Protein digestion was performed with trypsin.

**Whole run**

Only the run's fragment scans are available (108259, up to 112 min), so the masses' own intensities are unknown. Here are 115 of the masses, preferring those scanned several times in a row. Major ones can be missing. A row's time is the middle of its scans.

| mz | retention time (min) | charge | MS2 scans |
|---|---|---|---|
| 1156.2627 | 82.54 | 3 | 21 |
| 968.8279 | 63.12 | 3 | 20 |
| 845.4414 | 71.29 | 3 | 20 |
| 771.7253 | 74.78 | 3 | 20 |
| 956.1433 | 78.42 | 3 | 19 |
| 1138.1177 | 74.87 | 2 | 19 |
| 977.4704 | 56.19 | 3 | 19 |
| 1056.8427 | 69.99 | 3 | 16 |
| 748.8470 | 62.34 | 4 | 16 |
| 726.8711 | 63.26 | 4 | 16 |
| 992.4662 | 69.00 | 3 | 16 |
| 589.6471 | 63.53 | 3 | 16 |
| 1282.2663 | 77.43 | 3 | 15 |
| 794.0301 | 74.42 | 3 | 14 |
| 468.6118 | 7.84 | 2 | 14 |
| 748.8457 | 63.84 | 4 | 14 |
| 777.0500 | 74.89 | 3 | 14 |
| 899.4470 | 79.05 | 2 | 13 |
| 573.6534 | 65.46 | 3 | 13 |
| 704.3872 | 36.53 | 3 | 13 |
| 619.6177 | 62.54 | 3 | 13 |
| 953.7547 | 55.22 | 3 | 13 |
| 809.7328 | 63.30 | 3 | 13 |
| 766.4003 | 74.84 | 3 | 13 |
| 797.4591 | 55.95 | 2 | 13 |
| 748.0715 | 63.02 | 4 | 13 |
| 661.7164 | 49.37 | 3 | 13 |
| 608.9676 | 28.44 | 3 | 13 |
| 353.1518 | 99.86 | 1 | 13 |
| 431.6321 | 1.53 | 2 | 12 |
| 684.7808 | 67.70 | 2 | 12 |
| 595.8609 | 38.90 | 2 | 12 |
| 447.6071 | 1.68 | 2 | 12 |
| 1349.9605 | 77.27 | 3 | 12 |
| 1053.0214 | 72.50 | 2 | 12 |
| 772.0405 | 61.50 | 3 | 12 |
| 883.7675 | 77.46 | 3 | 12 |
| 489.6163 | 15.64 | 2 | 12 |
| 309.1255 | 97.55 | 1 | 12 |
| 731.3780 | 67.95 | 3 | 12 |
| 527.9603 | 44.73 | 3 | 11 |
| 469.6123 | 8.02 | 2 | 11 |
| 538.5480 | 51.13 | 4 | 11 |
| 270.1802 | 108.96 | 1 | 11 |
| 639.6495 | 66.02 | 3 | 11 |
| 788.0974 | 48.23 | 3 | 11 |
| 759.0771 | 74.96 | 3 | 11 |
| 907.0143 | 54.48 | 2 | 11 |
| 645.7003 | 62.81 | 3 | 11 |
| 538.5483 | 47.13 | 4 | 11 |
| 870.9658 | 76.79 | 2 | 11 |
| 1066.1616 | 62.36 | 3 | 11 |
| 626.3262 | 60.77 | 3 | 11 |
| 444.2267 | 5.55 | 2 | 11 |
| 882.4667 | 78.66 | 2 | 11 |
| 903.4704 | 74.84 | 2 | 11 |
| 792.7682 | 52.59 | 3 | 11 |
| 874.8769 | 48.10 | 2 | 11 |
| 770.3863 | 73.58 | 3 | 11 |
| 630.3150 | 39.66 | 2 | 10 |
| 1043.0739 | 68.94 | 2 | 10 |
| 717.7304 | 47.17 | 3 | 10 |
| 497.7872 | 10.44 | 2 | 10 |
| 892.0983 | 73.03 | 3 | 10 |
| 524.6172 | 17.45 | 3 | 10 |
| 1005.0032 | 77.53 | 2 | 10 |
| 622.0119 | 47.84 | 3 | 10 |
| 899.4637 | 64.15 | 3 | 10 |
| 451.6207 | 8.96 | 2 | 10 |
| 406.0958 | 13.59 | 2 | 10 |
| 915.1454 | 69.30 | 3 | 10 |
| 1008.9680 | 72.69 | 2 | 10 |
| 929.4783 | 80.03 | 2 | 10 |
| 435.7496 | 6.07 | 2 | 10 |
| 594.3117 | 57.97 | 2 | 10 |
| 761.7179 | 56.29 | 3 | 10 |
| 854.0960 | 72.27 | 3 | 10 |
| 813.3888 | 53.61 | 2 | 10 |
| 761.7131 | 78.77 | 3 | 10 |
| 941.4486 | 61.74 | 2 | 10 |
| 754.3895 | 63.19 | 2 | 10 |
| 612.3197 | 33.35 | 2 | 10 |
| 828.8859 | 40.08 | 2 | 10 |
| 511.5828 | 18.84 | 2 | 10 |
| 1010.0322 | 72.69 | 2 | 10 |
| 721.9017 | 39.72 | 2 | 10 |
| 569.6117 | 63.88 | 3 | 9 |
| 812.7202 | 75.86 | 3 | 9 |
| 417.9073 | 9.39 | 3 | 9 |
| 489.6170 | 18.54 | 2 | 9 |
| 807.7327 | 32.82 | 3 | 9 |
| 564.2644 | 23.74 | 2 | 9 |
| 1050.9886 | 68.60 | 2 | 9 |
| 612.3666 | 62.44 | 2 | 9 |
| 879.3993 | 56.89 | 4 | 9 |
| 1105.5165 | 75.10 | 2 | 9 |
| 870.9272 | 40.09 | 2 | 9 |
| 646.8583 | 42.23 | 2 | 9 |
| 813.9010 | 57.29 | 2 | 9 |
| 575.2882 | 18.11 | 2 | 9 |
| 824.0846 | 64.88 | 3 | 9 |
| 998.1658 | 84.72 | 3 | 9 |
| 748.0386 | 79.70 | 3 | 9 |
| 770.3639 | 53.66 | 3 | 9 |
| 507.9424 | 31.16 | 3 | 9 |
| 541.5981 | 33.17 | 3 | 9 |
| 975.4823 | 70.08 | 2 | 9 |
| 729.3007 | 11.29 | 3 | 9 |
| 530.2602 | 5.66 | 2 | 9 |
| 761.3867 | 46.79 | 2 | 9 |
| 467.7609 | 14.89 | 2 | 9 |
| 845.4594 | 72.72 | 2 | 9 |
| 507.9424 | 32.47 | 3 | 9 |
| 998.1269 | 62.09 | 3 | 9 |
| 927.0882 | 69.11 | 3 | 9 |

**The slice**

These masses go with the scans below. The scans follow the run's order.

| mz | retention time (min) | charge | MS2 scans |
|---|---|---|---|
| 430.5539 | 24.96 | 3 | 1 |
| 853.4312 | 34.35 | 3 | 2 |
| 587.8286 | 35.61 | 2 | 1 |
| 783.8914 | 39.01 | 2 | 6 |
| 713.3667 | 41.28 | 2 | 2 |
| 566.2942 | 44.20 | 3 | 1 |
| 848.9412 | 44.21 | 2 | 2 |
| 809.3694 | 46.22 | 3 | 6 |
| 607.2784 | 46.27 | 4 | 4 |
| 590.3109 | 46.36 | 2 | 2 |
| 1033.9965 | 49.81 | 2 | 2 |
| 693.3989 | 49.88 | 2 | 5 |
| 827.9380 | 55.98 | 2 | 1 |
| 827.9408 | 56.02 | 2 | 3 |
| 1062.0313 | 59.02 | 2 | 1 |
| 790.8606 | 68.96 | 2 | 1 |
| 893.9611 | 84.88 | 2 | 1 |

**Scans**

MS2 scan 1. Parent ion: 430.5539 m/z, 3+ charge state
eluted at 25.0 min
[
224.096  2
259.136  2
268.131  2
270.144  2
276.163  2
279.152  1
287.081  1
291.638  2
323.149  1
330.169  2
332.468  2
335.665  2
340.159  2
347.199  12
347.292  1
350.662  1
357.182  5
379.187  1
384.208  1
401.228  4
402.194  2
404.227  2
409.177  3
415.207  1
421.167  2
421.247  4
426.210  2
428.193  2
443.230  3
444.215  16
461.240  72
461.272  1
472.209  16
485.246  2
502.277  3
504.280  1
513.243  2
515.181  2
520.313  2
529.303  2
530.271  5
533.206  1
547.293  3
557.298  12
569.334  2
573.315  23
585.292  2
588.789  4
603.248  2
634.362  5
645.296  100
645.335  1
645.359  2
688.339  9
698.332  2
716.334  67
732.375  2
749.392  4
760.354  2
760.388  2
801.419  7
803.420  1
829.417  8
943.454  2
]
Ions assigned:
259.136  y2-NH3
276.163  y2
279.152  y5-NH3(2+)
323.149  b5(2+)
330.169  y3-NH3
347.199  y3
384.208  b3-NH3
401.228  b3
415.207  b7(2+)
443.230  y4-H2O
444.215  y4-NH3
461.240  y4
502.277  a4
513.243  b4-NH3
530.271  b4
557.298  y5-NH3
588.789  y10(2+)
645.296  b5
645.359  y6
688.339  a6
698.332  b6-H2O
716.334  b6
760.388  y7
801.419  a7
829.417  b7
943.454  b8
Candidate: LRMEDALNATR
Reliability: 0.99

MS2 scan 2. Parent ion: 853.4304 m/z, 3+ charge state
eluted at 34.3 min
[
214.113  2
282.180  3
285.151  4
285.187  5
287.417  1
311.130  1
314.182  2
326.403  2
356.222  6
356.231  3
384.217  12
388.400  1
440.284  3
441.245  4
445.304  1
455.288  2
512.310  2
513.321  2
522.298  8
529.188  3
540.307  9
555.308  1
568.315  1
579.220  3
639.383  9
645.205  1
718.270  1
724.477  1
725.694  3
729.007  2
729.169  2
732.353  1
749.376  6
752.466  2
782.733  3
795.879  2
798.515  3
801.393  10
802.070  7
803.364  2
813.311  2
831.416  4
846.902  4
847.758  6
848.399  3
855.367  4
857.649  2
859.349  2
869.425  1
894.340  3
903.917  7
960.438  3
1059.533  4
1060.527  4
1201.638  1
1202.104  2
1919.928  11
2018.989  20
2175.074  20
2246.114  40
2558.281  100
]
Ions assigned:
441.245  b6
522.298  b7-H2O
540.307  b7
639.383  b8
752.466  b9
795.879  y14(2+)
801.393  y7-NH3
847.758  p-NH3(3+)
903.917  y16(2+)
1059.533  y19(2+)
1060.527  y9
1919.928  y17
2018.989  y18
2175.074  y20
2246.114  y21
2558.281  p
Candidate: GVGVAGVVLDTTDEKGNQDEEAVKK
Reliability: 0.90

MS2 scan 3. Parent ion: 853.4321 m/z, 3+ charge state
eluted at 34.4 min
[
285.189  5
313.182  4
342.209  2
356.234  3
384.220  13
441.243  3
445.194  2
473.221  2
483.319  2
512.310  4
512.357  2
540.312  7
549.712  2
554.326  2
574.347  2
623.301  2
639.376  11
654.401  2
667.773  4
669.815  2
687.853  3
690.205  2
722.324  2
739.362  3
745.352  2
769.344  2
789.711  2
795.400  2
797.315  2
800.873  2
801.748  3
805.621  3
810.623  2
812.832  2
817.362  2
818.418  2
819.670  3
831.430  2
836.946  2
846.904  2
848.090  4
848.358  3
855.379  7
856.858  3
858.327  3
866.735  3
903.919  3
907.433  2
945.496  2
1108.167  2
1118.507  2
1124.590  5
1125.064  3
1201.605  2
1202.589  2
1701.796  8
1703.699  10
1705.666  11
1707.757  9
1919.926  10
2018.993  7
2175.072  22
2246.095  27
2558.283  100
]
The same precursor as scan 2 and at about the same time. Recurring here: scan 2's b6, b7, b8, y16(2+), y17, y18, y20 and y21.
Ions assigned:
285.189  a4
313.182  b4
384.220  b5
441.243  b6
540.312  b7
574.347  y5
639.376  b8
687.853  y12(2+)
745.352  y13(2+)
818.418  y7
903.919  y16(2+)
1201.605  y23(2+)
1919.926  y17
2018.993  y18
2175.072  y20
2246.095  y21
2558.283  p
Candidate: GVGVAGVVLDTTDEKGNQDEEAVKK
Reliability: 0.90

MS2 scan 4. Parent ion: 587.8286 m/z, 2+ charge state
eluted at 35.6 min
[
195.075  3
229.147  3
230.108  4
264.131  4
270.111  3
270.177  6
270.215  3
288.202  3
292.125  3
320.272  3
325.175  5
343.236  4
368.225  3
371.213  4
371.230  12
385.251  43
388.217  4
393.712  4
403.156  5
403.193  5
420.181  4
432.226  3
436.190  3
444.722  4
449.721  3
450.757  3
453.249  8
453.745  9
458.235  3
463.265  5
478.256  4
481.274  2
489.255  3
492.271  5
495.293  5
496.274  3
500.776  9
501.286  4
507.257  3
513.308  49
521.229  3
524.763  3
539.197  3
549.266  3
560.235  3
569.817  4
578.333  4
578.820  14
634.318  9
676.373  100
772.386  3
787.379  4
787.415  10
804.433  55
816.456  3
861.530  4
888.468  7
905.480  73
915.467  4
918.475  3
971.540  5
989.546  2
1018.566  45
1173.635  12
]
Ions assigned:
270.177  b3
288.202  y2
368.225  y3-NH3
371.230  b4
385.251  y3
453.249  y7(2+)
481.274  b5-H2O
500.776  y8-H2O(2+)
513.308  y4
521.229  internal TQYQ
578.820  p-H2O(2+)
676.373  y5
772.386  b7-H2O
787.415  y6-NH3
804.433  y6
888.468  y7-NH3
905.480  y7
1018.566  y8
Candidate: GVLTQYQPLR
Reliability: 0.99

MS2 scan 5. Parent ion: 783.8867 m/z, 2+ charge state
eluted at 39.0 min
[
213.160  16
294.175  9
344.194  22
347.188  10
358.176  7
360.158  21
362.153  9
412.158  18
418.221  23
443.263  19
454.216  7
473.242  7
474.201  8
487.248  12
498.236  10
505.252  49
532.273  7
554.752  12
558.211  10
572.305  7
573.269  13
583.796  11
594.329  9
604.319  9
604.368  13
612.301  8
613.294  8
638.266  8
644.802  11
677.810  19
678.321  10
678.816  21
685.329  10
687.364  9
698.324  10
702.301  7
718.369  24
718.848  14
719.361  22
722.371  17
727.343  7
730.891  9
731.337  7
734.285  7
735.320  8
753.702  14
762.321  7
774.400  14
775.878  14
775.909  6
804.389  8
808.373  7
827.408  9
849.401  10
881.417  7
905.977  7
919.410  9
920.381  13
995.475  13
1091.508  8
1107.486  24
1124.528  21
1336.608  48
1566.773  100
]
Ions assigned:
213.160  b2
344.194  b3
347.188  y3
418.221  y4
443.263  b4
487.248  y5-H2O
498.236  y9(2+)
505.252  y5
572.305  b5
604.319  y6
612.301  y11(2+)
677.810  y12(2+)
718.369  y7
718.848  y13-NH3(2+)
727.343  y13(2+)
849.401  b7
881.417  y8
995.475  y9
1107.486  y10-NH3
1124.528  y10
1336.608  y12-H2O
Candidate: LVMVENYNVSAAEK
Reliability: 0.99

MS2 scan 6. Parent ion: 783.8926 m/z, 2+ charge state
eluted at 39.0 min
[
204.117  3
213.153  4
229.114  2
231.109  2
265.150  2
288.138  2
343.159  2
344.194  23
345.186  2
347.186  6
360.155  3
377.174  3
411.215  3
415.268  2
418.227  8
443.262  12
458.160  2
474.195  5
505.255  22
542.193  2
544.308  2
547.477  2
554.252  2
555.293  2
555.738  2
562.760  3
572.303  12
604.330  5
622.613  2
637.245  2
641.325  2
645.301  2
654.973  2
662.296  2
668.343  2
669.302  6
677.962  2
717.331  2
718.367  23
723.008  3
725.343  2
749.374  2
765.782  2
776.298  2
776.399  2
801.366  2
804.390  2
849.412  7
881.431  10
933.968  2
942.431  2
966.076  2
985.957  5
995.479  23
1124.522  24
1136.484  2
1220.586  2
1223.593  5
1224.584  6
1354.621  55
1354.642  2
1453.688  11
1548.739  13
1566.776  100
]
Same precursor as scan 5 and at about the same time. The peaks in common include scan 5's y3, y4, y5, y6, y7, y8, y9 and y10.
Ions assigned:
343.159  internal VEN
344.194  b3
347.186  y3
360.155  internal MVE
415.268  a4
418.227  y4
443.262  b4
474.195  internal MVEN
505.255  y5
544.308  a5
554.252  y10-NH3(2+)
562.760  y10(2+)
572.303  b5
604.330  y6
668.343  b6-H2O
669.302  y12-NH3(2+)
718.367  y7
849.412  b7
881.431  y8
995.479  y9
1124.522  y10
1220.586  b11
1223.593  y11
1354.621  y12
1453.688  y13
1566.776  p
Candidate: LVMVENYNVSAAEK
Reliability: 0.99

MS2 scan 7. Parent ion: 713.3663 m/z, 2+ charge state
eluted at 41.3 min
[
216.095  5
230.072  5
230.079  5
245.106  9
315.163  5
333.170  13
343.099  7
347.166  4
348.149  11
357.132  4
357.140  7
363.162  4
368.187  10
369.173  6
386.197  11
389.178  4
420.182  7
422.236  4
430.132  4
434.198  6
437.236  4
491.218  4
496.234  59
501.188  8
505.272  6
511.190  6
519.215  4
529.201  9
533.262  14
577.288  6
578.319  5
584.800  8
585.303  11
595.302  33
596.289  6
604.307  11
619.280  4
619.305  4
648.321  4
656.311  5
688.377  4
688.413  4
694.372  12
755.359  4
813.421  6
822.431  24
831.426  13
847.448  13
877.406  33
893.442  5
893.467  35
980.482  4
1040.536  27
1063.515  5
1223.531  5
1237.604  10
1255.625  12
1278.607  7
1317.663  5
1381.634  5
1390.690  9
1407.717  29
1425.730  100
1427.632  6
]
Ions assigned:
216.095  internal SQ
315.163  y3-H2O
333.170  y3
347.166  internal QFA
363.162  internal SQF
368.187  b4-H2O
369.173  b4-NH3
386.197  b4
420.182  internal GSQF
434.198  internal SQFA
496.234  y4
505.272  a5
533.262  b5
577.288  y5-H2O
584.800  y10(2+)
585.303  y10(2+) M+1
595.302  y5
604.307  b6
619.305  y11-H2O(2+)
648.321  y12-NH3(2+)
694.372  y6
813.421  b8-H2O
822.431  y7
831.426  b8
893.467  y8
1040.536  y9
1237.604  y11-H2O
1255.625  y11
1425.730  p
Candidate: LGSQFAQVVYEGK
Reliability: 0.99

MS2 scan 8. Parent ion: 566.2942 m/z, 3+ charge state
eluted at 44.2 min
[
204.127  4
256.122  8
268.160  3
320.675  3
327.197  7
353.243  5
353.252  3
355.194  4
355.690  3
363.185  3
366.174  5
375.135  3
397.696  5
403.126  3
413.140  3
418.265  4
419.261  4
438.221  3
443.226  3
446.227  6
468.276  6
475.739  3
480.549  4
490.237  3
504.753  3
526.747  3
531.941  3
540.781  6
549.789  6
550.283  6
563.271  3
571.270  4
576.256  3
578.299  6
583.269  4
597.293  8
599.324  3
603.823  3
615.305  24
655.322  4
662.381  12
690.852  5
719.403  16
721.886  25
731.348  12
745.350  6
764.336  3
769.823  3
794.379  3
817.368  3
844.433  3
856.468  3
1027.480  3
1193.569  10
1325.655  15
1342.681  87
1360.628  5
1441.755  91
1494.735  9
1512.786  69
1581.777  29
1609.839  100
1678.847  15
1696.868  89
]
Ions assigned:
355.194  b4
418.265  y4
468.276  b5
540.781  y10-H2O(2+)
549.789  y10(2+)
599.324  b6
615.305  y11(2+)
662.381  y6
690.852  b13(2+)
719.403  y7
856.468  y8
1325.655  y12-NH3
1342.681  y12
1441.755  y13
1512.786  y14
1609.839  y15
1696.868  p
Candidate: SPAVLMQNHGPFTIGK
Reliability: 0.99

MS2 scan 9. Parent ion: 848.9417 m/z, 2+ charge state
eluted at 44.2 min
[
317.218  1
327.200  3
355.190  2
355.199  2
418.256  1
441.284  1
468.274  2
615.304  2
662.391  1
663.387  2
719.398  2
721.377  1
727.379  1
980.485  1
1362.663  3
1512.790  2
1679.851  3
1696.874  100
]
Same neutral mass as scan 8, in a different charge state and at about the same time. Recurring here: that scan's b4, b5, y4, y6, y7, y11(2+) and y14.
Ions assigned:
317.218  y3
327.200  a4
355.199  b4
418.256  y4
468.274  b5
615.304  y11(2+)
662.391  y6
719.398  y7
721.377  y13(2+)
727.379  b7
1362.663  b13-H2O
1512.790  y14
1696.874  p
Candidate: SPAVLMQNHGPFTIGK
Reliability: 0.90

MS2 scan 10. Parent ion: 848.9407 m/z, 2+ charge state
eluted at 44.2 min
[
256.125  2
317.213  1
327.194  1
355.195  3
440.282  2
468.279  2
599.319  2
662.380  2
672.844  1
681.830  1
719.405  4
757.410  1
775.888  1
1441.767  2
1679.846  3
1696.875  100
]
Same precursor as scan 9 and at about the same time. Recurring here: that scan's b4, b5, y3, y6 and y7.
Ions assigned:
256.125  b3
317.213  y3
355.195  b4
440.282  a5
468.279  b5
599.319  b6
662.380  y6
681.830  b13-H2O(2+)
719.405  y7
775.888  b15(2+)
1696.875  p
Candidate: SPAVLMQNHGPFTIGK
Reliability: 0.99

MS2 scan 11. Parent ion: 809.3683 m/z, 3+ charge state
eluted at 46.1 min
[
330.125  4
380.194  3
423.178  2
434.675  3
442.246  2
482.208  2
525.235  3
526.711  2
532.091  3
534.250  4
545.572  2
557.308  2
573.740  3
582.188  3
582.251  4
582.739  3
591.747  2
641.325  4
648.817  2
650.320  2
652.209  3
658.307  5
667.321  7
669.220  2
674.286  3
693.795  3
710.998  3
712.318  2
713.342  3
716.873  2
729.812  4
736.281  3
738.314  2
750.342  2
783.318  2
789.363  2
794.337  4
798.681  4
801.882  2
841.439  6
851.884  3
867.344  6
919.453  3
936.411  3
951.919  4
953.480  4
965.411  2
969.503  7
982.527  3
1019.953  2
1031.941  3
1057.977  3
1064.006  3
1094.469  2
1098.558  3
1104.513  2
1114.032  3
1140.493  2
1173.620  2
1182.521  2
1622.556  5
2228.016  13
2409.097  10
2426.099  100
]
Ions assigned:
582.251  b11-H2O(2+)
582.739  b11-NH3(2+)
658.307  y11-NH3(2+)
738.314  b7
841.439  y7
867.344  b8
969.503  y8
1019.953  y17-NH3(2+)
1094.469  b10
1098.558  y9
1104.513  y19-H2O(2+)
1140.493  b20(2+)
2426.099  p
Candidate: AEIGDHDENISFEQSVEHLEK
Reliability: 0.45
Other candidates: AEIGDHDENISFEQSIDHLEK - 0.45
Different peptides fit this precursor.

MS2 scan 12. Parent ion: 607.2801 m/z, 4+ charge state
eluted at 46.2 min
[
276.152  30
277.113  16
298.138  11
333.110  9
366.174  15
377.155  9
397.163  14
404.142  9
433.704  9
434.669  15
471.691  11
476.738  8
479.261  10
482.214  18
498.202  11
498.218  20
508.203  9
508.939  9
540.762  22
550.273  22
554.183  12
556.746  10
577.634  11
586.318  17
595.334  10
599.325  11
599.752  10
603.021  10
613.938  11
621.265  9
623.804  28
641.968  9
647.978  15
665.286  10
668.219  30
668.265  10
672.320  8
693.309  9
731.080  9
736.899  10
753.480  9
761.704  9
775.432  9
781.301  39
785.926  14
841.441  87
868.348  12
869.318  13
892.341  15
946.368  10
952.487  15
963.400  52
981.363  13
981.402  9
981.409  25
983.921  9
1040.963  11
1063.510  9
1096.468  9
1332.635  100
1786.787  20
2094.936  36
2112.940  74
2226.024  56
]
Ions assigned:
276.152  y2
366.174  internal VEH
476.738  y8-NH3(2+)
479.261  internal VEHL
540.762  y9-H2O(2+)
603.021  p-NH3(4+)
841.441  y7
981.402  b9
1332.635  y11
1786.787  y15-NH3
2094.936  y18-H2O
2112.940  y18
2226.024  y19
Candidate: AEIGDHDENISFEQSVEHLEK
Reliability: 0.30

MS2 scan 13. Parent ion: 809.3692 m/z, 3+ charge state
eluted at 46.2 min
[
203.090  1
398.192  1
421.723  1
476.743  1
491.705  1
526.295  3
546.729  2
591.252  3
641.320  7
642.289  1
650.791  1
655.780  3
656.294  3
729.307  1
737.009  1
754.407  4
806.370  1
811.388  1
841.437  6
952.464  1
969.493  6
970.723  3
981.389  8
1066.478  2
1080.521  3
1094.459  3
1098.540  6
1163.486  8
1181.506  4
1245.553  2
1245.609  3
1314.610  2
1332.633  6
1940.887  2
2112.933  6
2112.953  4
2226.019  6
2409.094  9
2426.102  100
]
Ions assigned:
476.743  y8-NH3(2+)
526.295  y4
591.252  b11(2+)
655.780  b12-H2O(2+)
729.307  b13(2+)
754.407  y6
841.437  y7
952.464  y8-NH3
969.493  y8
981.389  b9
1066.478  a10
1080.521  y9-H2O
1094.459  b10
1098.540  y9
1163.486  b11-H2O
1181.506  b11
1245.609  y10
1314.610  y11-H2O
1332.633  y11
1940.887  y16
2112.953  y18
2226.019  y19
2426.102  p
Candidate: AEIGDHDENISFEQSVEHLEK
Reliability: 0.65
Other candidates: AEIGDHDENISFEQSIDHLEK - 0.25
Different peptides fit this precursor.

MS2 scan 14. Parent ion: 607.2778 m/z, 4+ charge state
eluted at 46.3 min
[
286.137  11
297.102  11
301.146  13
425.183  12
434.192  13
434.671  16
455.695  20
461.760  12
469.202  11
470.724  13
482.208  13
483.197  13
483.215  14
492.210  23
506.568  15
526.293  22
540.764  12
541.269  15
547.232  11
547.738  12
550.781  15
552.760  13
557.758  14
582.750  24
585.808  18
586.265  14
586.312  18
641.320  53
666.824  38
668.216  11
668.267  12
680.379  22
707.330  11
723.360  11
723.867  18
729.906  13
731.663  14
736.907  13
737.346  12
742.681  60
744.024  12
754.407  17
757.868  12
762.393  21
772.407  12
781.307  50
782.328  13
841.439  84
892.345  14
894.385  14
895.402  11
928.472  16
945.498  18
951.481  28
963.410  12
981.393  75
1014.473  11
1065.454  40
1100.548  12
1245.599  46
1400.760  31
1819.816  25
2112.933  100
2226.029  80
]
Ions assigned:
286.137  internal IGD
492.210  internal SFEQ
526.293  y4
540.764  y9-H2O(2+)
541.269  y9-NH3(2+)
547.738  b10(2+)
582.750  b11-NH3(2+)
641.320  y5
666.824  y11(2+)
723.360  y12(2+)
723.867  y12(2+) M+1
742.681  y19(3+)
754.407  y6
841.439  y7
951.481  y8-H2O
981.393  b9
1245.599  y10
2112.933  y18
2226.029  y19
Candidate: AEIGDHDENISFEQSIDHLEK
Reliability: 0.60
Other candidates: AEIGDHDENISFEQSVEHLEK - 0.25
Different peptides fit this precursor.

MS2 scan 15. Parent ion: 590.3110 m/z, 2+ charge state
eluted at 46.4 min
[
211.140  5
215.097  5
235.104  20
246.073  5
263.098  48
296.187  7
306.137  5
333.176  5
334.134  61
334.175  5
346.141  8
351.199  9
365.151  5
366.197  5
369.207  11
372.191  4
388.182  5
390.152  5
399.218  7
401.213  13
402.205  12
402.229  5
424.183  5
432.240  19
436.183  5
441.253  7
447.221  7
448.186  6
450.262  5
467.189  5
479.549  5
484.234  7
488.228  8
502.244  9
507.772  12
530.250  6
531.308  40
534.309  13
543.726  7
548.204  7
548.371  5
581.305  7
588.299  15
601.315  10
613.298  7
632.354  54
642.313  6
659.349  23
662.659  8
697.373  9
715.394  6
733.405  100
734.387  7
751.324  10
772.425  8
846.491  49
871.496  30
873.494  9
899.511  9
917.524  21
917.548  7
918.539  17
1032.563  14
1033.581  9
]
Ions assigned:
235.104  a2
263.098  b2
334.134  b3
447.221  b4
507.772  y9-H2O(2+)
581.305  p-H2O(2+)
733.405  y6
846.491  y7
917.524  y8
1032.563  y9
Candidate: FDAIM[Oxidation]AQIVR
Reliability: 0.40

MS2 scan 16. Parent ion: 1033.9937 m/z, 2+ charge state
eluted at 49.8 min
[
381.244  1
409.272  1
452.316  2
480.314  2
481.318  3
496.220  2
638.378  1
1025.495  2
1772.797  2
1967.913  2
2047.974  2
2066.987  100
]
Ions assigned:
480.314  b5
496.220  y4
638.378  b7
1025.495  p-NH3(2+)
1967.913  y19
2066.987  p
Candidate: VPVIAGTGSNC[Carbamidomethyl]TETAIMMSK
Reliability: 0.60

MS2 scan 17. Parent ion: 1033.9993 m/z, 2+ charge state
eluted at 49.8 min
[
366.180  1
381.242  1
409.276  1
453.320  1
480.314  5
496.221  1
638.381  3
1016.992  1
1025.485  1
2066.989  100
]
Ions assigned:
409.276  b4
480.314  b5
496.221  y4
638.381  b7
1025.485  p-NH3(2+)
2066.989  p
Candidate: VPVIAGTGSNC[Carbamidomethyl]TETAIMMSK
Reliability: 0.60

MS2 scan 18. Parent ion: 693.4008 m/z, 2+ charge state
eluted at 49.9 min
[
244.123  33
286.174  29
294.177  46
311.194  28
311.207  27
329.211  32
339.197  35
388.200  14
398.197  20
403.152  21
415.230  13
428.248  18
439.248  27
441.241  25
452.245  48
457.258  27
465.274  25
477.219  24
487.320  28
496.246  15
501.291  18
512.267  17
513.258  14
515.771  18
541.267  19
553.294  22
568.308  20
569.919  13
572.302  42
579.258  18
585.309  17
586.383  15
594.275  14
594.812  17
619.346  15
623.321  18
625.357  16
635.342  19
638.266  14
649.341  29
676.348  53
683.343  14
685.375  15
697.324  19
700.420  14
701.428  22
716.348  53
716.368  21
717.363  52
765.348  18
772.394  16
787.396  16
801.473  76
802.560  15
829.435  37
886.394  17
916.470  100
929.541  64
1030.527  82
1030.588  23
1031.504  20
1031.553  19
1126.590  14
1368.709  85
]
Ions assigned:
439.248  b4-H2O
457.258  b4
465.274  y8(2+)
487.320  y4
568.308  b5-NH3
585.309  b5
586.383  y5
700.420  y6
801.473  y7
929.541  y8
1030.588  y9
1126.590  b10
Candidate: LELTQTNVNILK
Reliability: 0.99

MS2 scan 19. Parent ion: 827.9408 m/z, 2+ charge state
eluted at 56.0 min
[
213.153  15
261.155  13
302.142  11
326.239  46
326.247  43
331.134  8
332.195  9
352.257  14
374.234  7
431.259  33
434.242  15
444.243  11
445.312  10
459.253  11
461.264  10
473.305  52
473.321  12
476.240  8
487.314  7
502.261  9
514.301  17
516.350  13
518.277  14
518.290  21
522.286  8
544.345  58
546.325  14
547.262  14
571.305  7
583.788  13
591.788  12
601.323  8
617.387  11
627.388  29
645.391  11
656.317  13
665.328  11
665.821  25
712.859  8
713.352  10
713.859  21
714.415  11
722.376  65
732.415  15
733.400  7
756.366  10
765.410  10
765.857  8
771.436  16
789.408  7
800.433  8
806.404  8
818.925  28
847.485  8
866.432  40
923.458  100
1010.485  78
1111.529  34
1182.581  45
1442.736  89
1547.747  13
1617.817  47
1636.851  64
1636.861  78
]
Ions assigned:
326.247  b3
332.195  internal LFA
444.243  y4-NH3
445.312  a4
461.264  y4
473.305  b4
516.350  a5
518.290  y5
544.345  b5
547.262  y12-H2O(2+)
591.788  y13(2+)
627.388  b6-H2O
645.391  b6
656.317  y14-H2O(2+)
665.328  y14(2+)
712.859  y15-H2O(2+)
713.352  y15-NH3(2+)
714.415  b7-H2O
722.376  y7
732.415  b7
771.436  b8-H2O
818.925  p-H2O(2+)
866.432  y9
923.458  y10
1010.485  y11
1111.529  y12
1182.581  y13
1442.736  y15
Candidate: IVLFATSGGSGFGNTVK
Reliability: 0.99

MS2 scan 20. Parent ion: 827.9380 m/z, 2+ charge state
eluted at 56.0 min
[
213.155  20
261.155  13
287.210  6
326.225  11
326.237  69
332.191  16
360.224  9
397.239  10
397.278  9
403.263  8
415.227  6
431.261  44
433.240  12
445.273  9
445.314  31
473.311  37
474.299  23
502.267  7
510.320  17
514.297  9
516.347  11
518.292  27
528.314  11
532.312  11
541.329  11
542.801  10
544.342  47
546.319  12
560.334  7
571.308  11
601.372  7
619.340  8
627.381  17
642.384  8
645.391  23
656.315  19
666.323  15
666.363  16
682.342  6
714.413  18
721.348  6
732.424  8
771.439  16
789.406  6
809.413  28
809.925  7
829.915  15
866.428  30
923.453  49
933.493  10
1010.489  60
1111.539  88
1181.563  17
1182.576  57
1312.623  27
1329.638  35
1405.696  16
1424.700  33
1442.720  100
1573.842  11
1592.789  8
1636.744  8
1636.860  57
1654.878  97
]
Same precursor as scan 19 and at about the same time. Shared peaks include scan 19's b7, y5, y9, y10, y11, y12, y13 and y15.
Ions assigned:
360.224  internal VLF
431.261  internal VLFA
433.240  internal LFAT
445.314  a4
473.311  b4
518.292  y5
544.342  b5
627.381  b6-H2O
645.391  b6
656.315  y14-H2O(2+)
714.413  b7-H2O
732.424  b7
771.439  b8-H2O
809.413  y8
866.428  y9
923.453  y10
933.493  b10
1010.489  y11
1111.539  y12
1182.576  y13
1312.623  y14-NH3
1329.638  y14
1424.700  y15-H2O
1442.720  y15
1654.878  p
Candidate: IVLFATSGGSGFGNTVK
Reliability: 0.99

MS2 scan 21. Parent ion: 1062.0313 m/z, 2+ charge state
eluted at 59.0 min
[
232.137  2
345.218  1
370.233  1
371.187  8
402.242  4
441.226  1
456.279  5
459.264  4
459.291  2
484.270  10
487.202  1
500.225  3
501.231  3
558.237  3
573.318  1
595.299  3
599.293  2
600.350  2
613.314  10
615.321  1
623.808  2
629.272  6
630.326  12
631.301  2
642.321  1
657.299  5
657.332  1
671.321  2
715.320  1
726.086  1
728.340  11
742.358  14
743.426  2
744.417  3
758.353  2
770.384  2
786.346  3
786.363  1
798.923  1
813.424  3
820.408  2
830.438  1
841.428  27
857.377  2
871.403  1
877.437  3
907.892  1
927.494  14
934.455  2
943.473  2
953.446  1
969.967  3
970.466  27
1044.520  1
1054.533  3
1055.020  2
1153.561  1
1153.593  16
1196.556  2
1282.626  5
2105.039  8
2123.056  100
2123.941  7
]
Ions assigned:
232.137  y2
345.218  y3
371.187  b4
402.242  y4
456.279  a5
459.264  y5
484.270  b5
487.202  internal DIEE
573.318  y6
595.299  b6-H2O
613.314  b6
630.326  y7
742.358  b7
743.426  y8
813.424  y9-NH3
820.408  y16(2+)
830.438  y9
841.428  b8
927.494  y10
934.455  y18(2+)
969.967  y19(2+)
970.466  b9
1153.593  y12
1196.556  b11
1282.626  y13
2123.056  p
Candidate: AIADIEEVEPEPSLGNGGLGR
Reliability: 0.99

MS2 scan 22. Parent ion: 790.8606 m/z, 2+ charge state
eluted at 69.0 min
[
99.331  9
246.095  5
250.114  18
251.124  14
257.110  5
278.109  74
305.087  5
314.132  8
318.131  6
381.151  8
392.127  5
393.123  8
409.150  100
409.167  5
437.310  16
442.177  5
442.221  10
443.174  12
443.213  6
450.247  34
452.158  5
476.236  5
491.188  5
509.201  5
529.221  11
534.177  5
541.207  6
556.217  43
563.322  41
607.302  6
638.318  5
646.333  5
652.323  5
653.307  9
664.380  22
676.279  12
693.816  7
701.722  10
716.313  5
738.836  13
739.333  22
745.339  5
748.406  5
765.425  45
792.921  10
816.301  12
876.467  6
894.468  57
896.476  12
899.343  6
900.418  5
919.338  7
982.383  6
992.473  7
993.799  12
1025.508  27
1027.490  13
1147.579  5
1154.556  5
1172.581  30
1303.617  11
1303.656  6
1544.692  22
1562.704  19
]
Ions assigned:
250.114  a2
278.109  b2
392.127  b3-NH3
409.150  b3
442.177  internal YMF
450.247  y3
556.217  b4
563.322  y4
652.323  y10(2+)
664.380  y5
748.406  y6-NH3
765.425  y6
816.301  b6
876.467  y7-H2O
894.468  y7
899.343  b7-H2O
1025.508  y8
1154.556  y9-H2O
1172.581  y9
1303.617  y10
Candidate: NYMFMETTIFQR
Reliability: 0.99

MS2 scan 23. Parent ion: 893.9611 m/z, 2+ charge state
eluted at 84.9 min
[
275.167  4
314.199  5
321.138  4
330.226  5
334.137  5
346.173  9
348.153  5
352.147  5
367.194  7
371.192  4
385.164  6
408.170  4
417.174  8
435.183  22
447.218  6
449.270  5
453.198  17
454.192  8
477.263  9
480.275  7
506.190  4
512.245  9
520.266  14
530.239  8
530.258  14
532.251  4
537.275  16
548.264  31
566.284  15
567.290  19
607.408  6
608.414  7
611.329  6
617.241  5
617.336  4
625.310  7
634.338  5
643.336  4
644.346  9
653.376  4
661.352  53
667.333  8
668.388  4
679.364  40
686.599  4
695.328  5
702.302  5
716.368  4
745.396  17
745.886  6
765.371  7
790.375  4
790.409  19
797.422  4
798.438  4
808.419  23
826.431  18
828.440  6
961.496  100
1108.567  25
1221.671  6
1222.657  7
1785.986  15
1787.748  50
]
Ions assigned:
334.137  internal TYS-H2O
348.153  b3-H2O
352.147  internal TYS
435.183  b4-H2O
453.198  b4
506.190  internal NEDF
548.264  b5-H2O
566.284  b5
611.329  y10(2+)
661.352  b6-H2O
679.364  b6
765.371  y6
798.438  a7
808.419  b7-H2O
826.431  b7
961.496  y8
1108.567  y9
Candidate: TTYSLLFPVNEDFLK
Reliability: 0.90

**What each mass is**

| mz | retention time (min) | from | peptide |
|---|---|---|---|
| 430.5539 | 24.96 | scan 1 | LRMEDALNATR |
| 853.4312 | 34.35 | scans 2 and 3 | GVGVAGVVLDTTDEKGNQDEEAVKK |
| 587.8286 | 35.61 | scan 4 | GVLTQYQPLR |
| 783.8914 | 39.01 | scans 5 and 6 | LVMVENYNVSAAEK |
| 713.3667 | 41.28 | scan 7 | LGSQFAQVVYEGK |
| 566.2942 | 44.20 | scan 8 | SPAVLMQNHGPFTIGK |
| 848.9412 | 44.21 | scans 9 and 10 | SPAVLMQNHGPFTIGK |
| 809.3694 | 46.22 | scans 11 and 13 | AEIGDHDENISFEQSVEHLEK (uncertain) |
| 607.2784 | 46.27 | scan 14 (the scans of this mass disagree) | AEIGDHDENISFEQSIDHLEK (uncertain) |
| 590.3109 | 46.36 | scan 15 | FDAIM[Oxidation]AQIVR (only a guess) |
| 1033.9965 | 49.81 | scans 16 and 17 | VPVIAGTGSNC[Carbamidomethyl]TETAIMMSK (uncertain) |
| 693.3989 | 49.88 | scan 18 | LELTQTNVNILK |
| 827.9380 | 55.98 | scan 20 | IVLFATSGGSGFGNTVK |
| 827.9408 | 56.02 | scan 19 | IVLFATSGGSGFGNTVK |
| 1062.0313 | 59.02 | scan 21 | AIADIEEVEPEPSLGNGGLGR |
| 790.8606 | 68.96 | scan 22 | NYMFMETTIFQR |
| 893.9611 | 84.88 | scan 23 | TTYSLLFPVNEDFLK |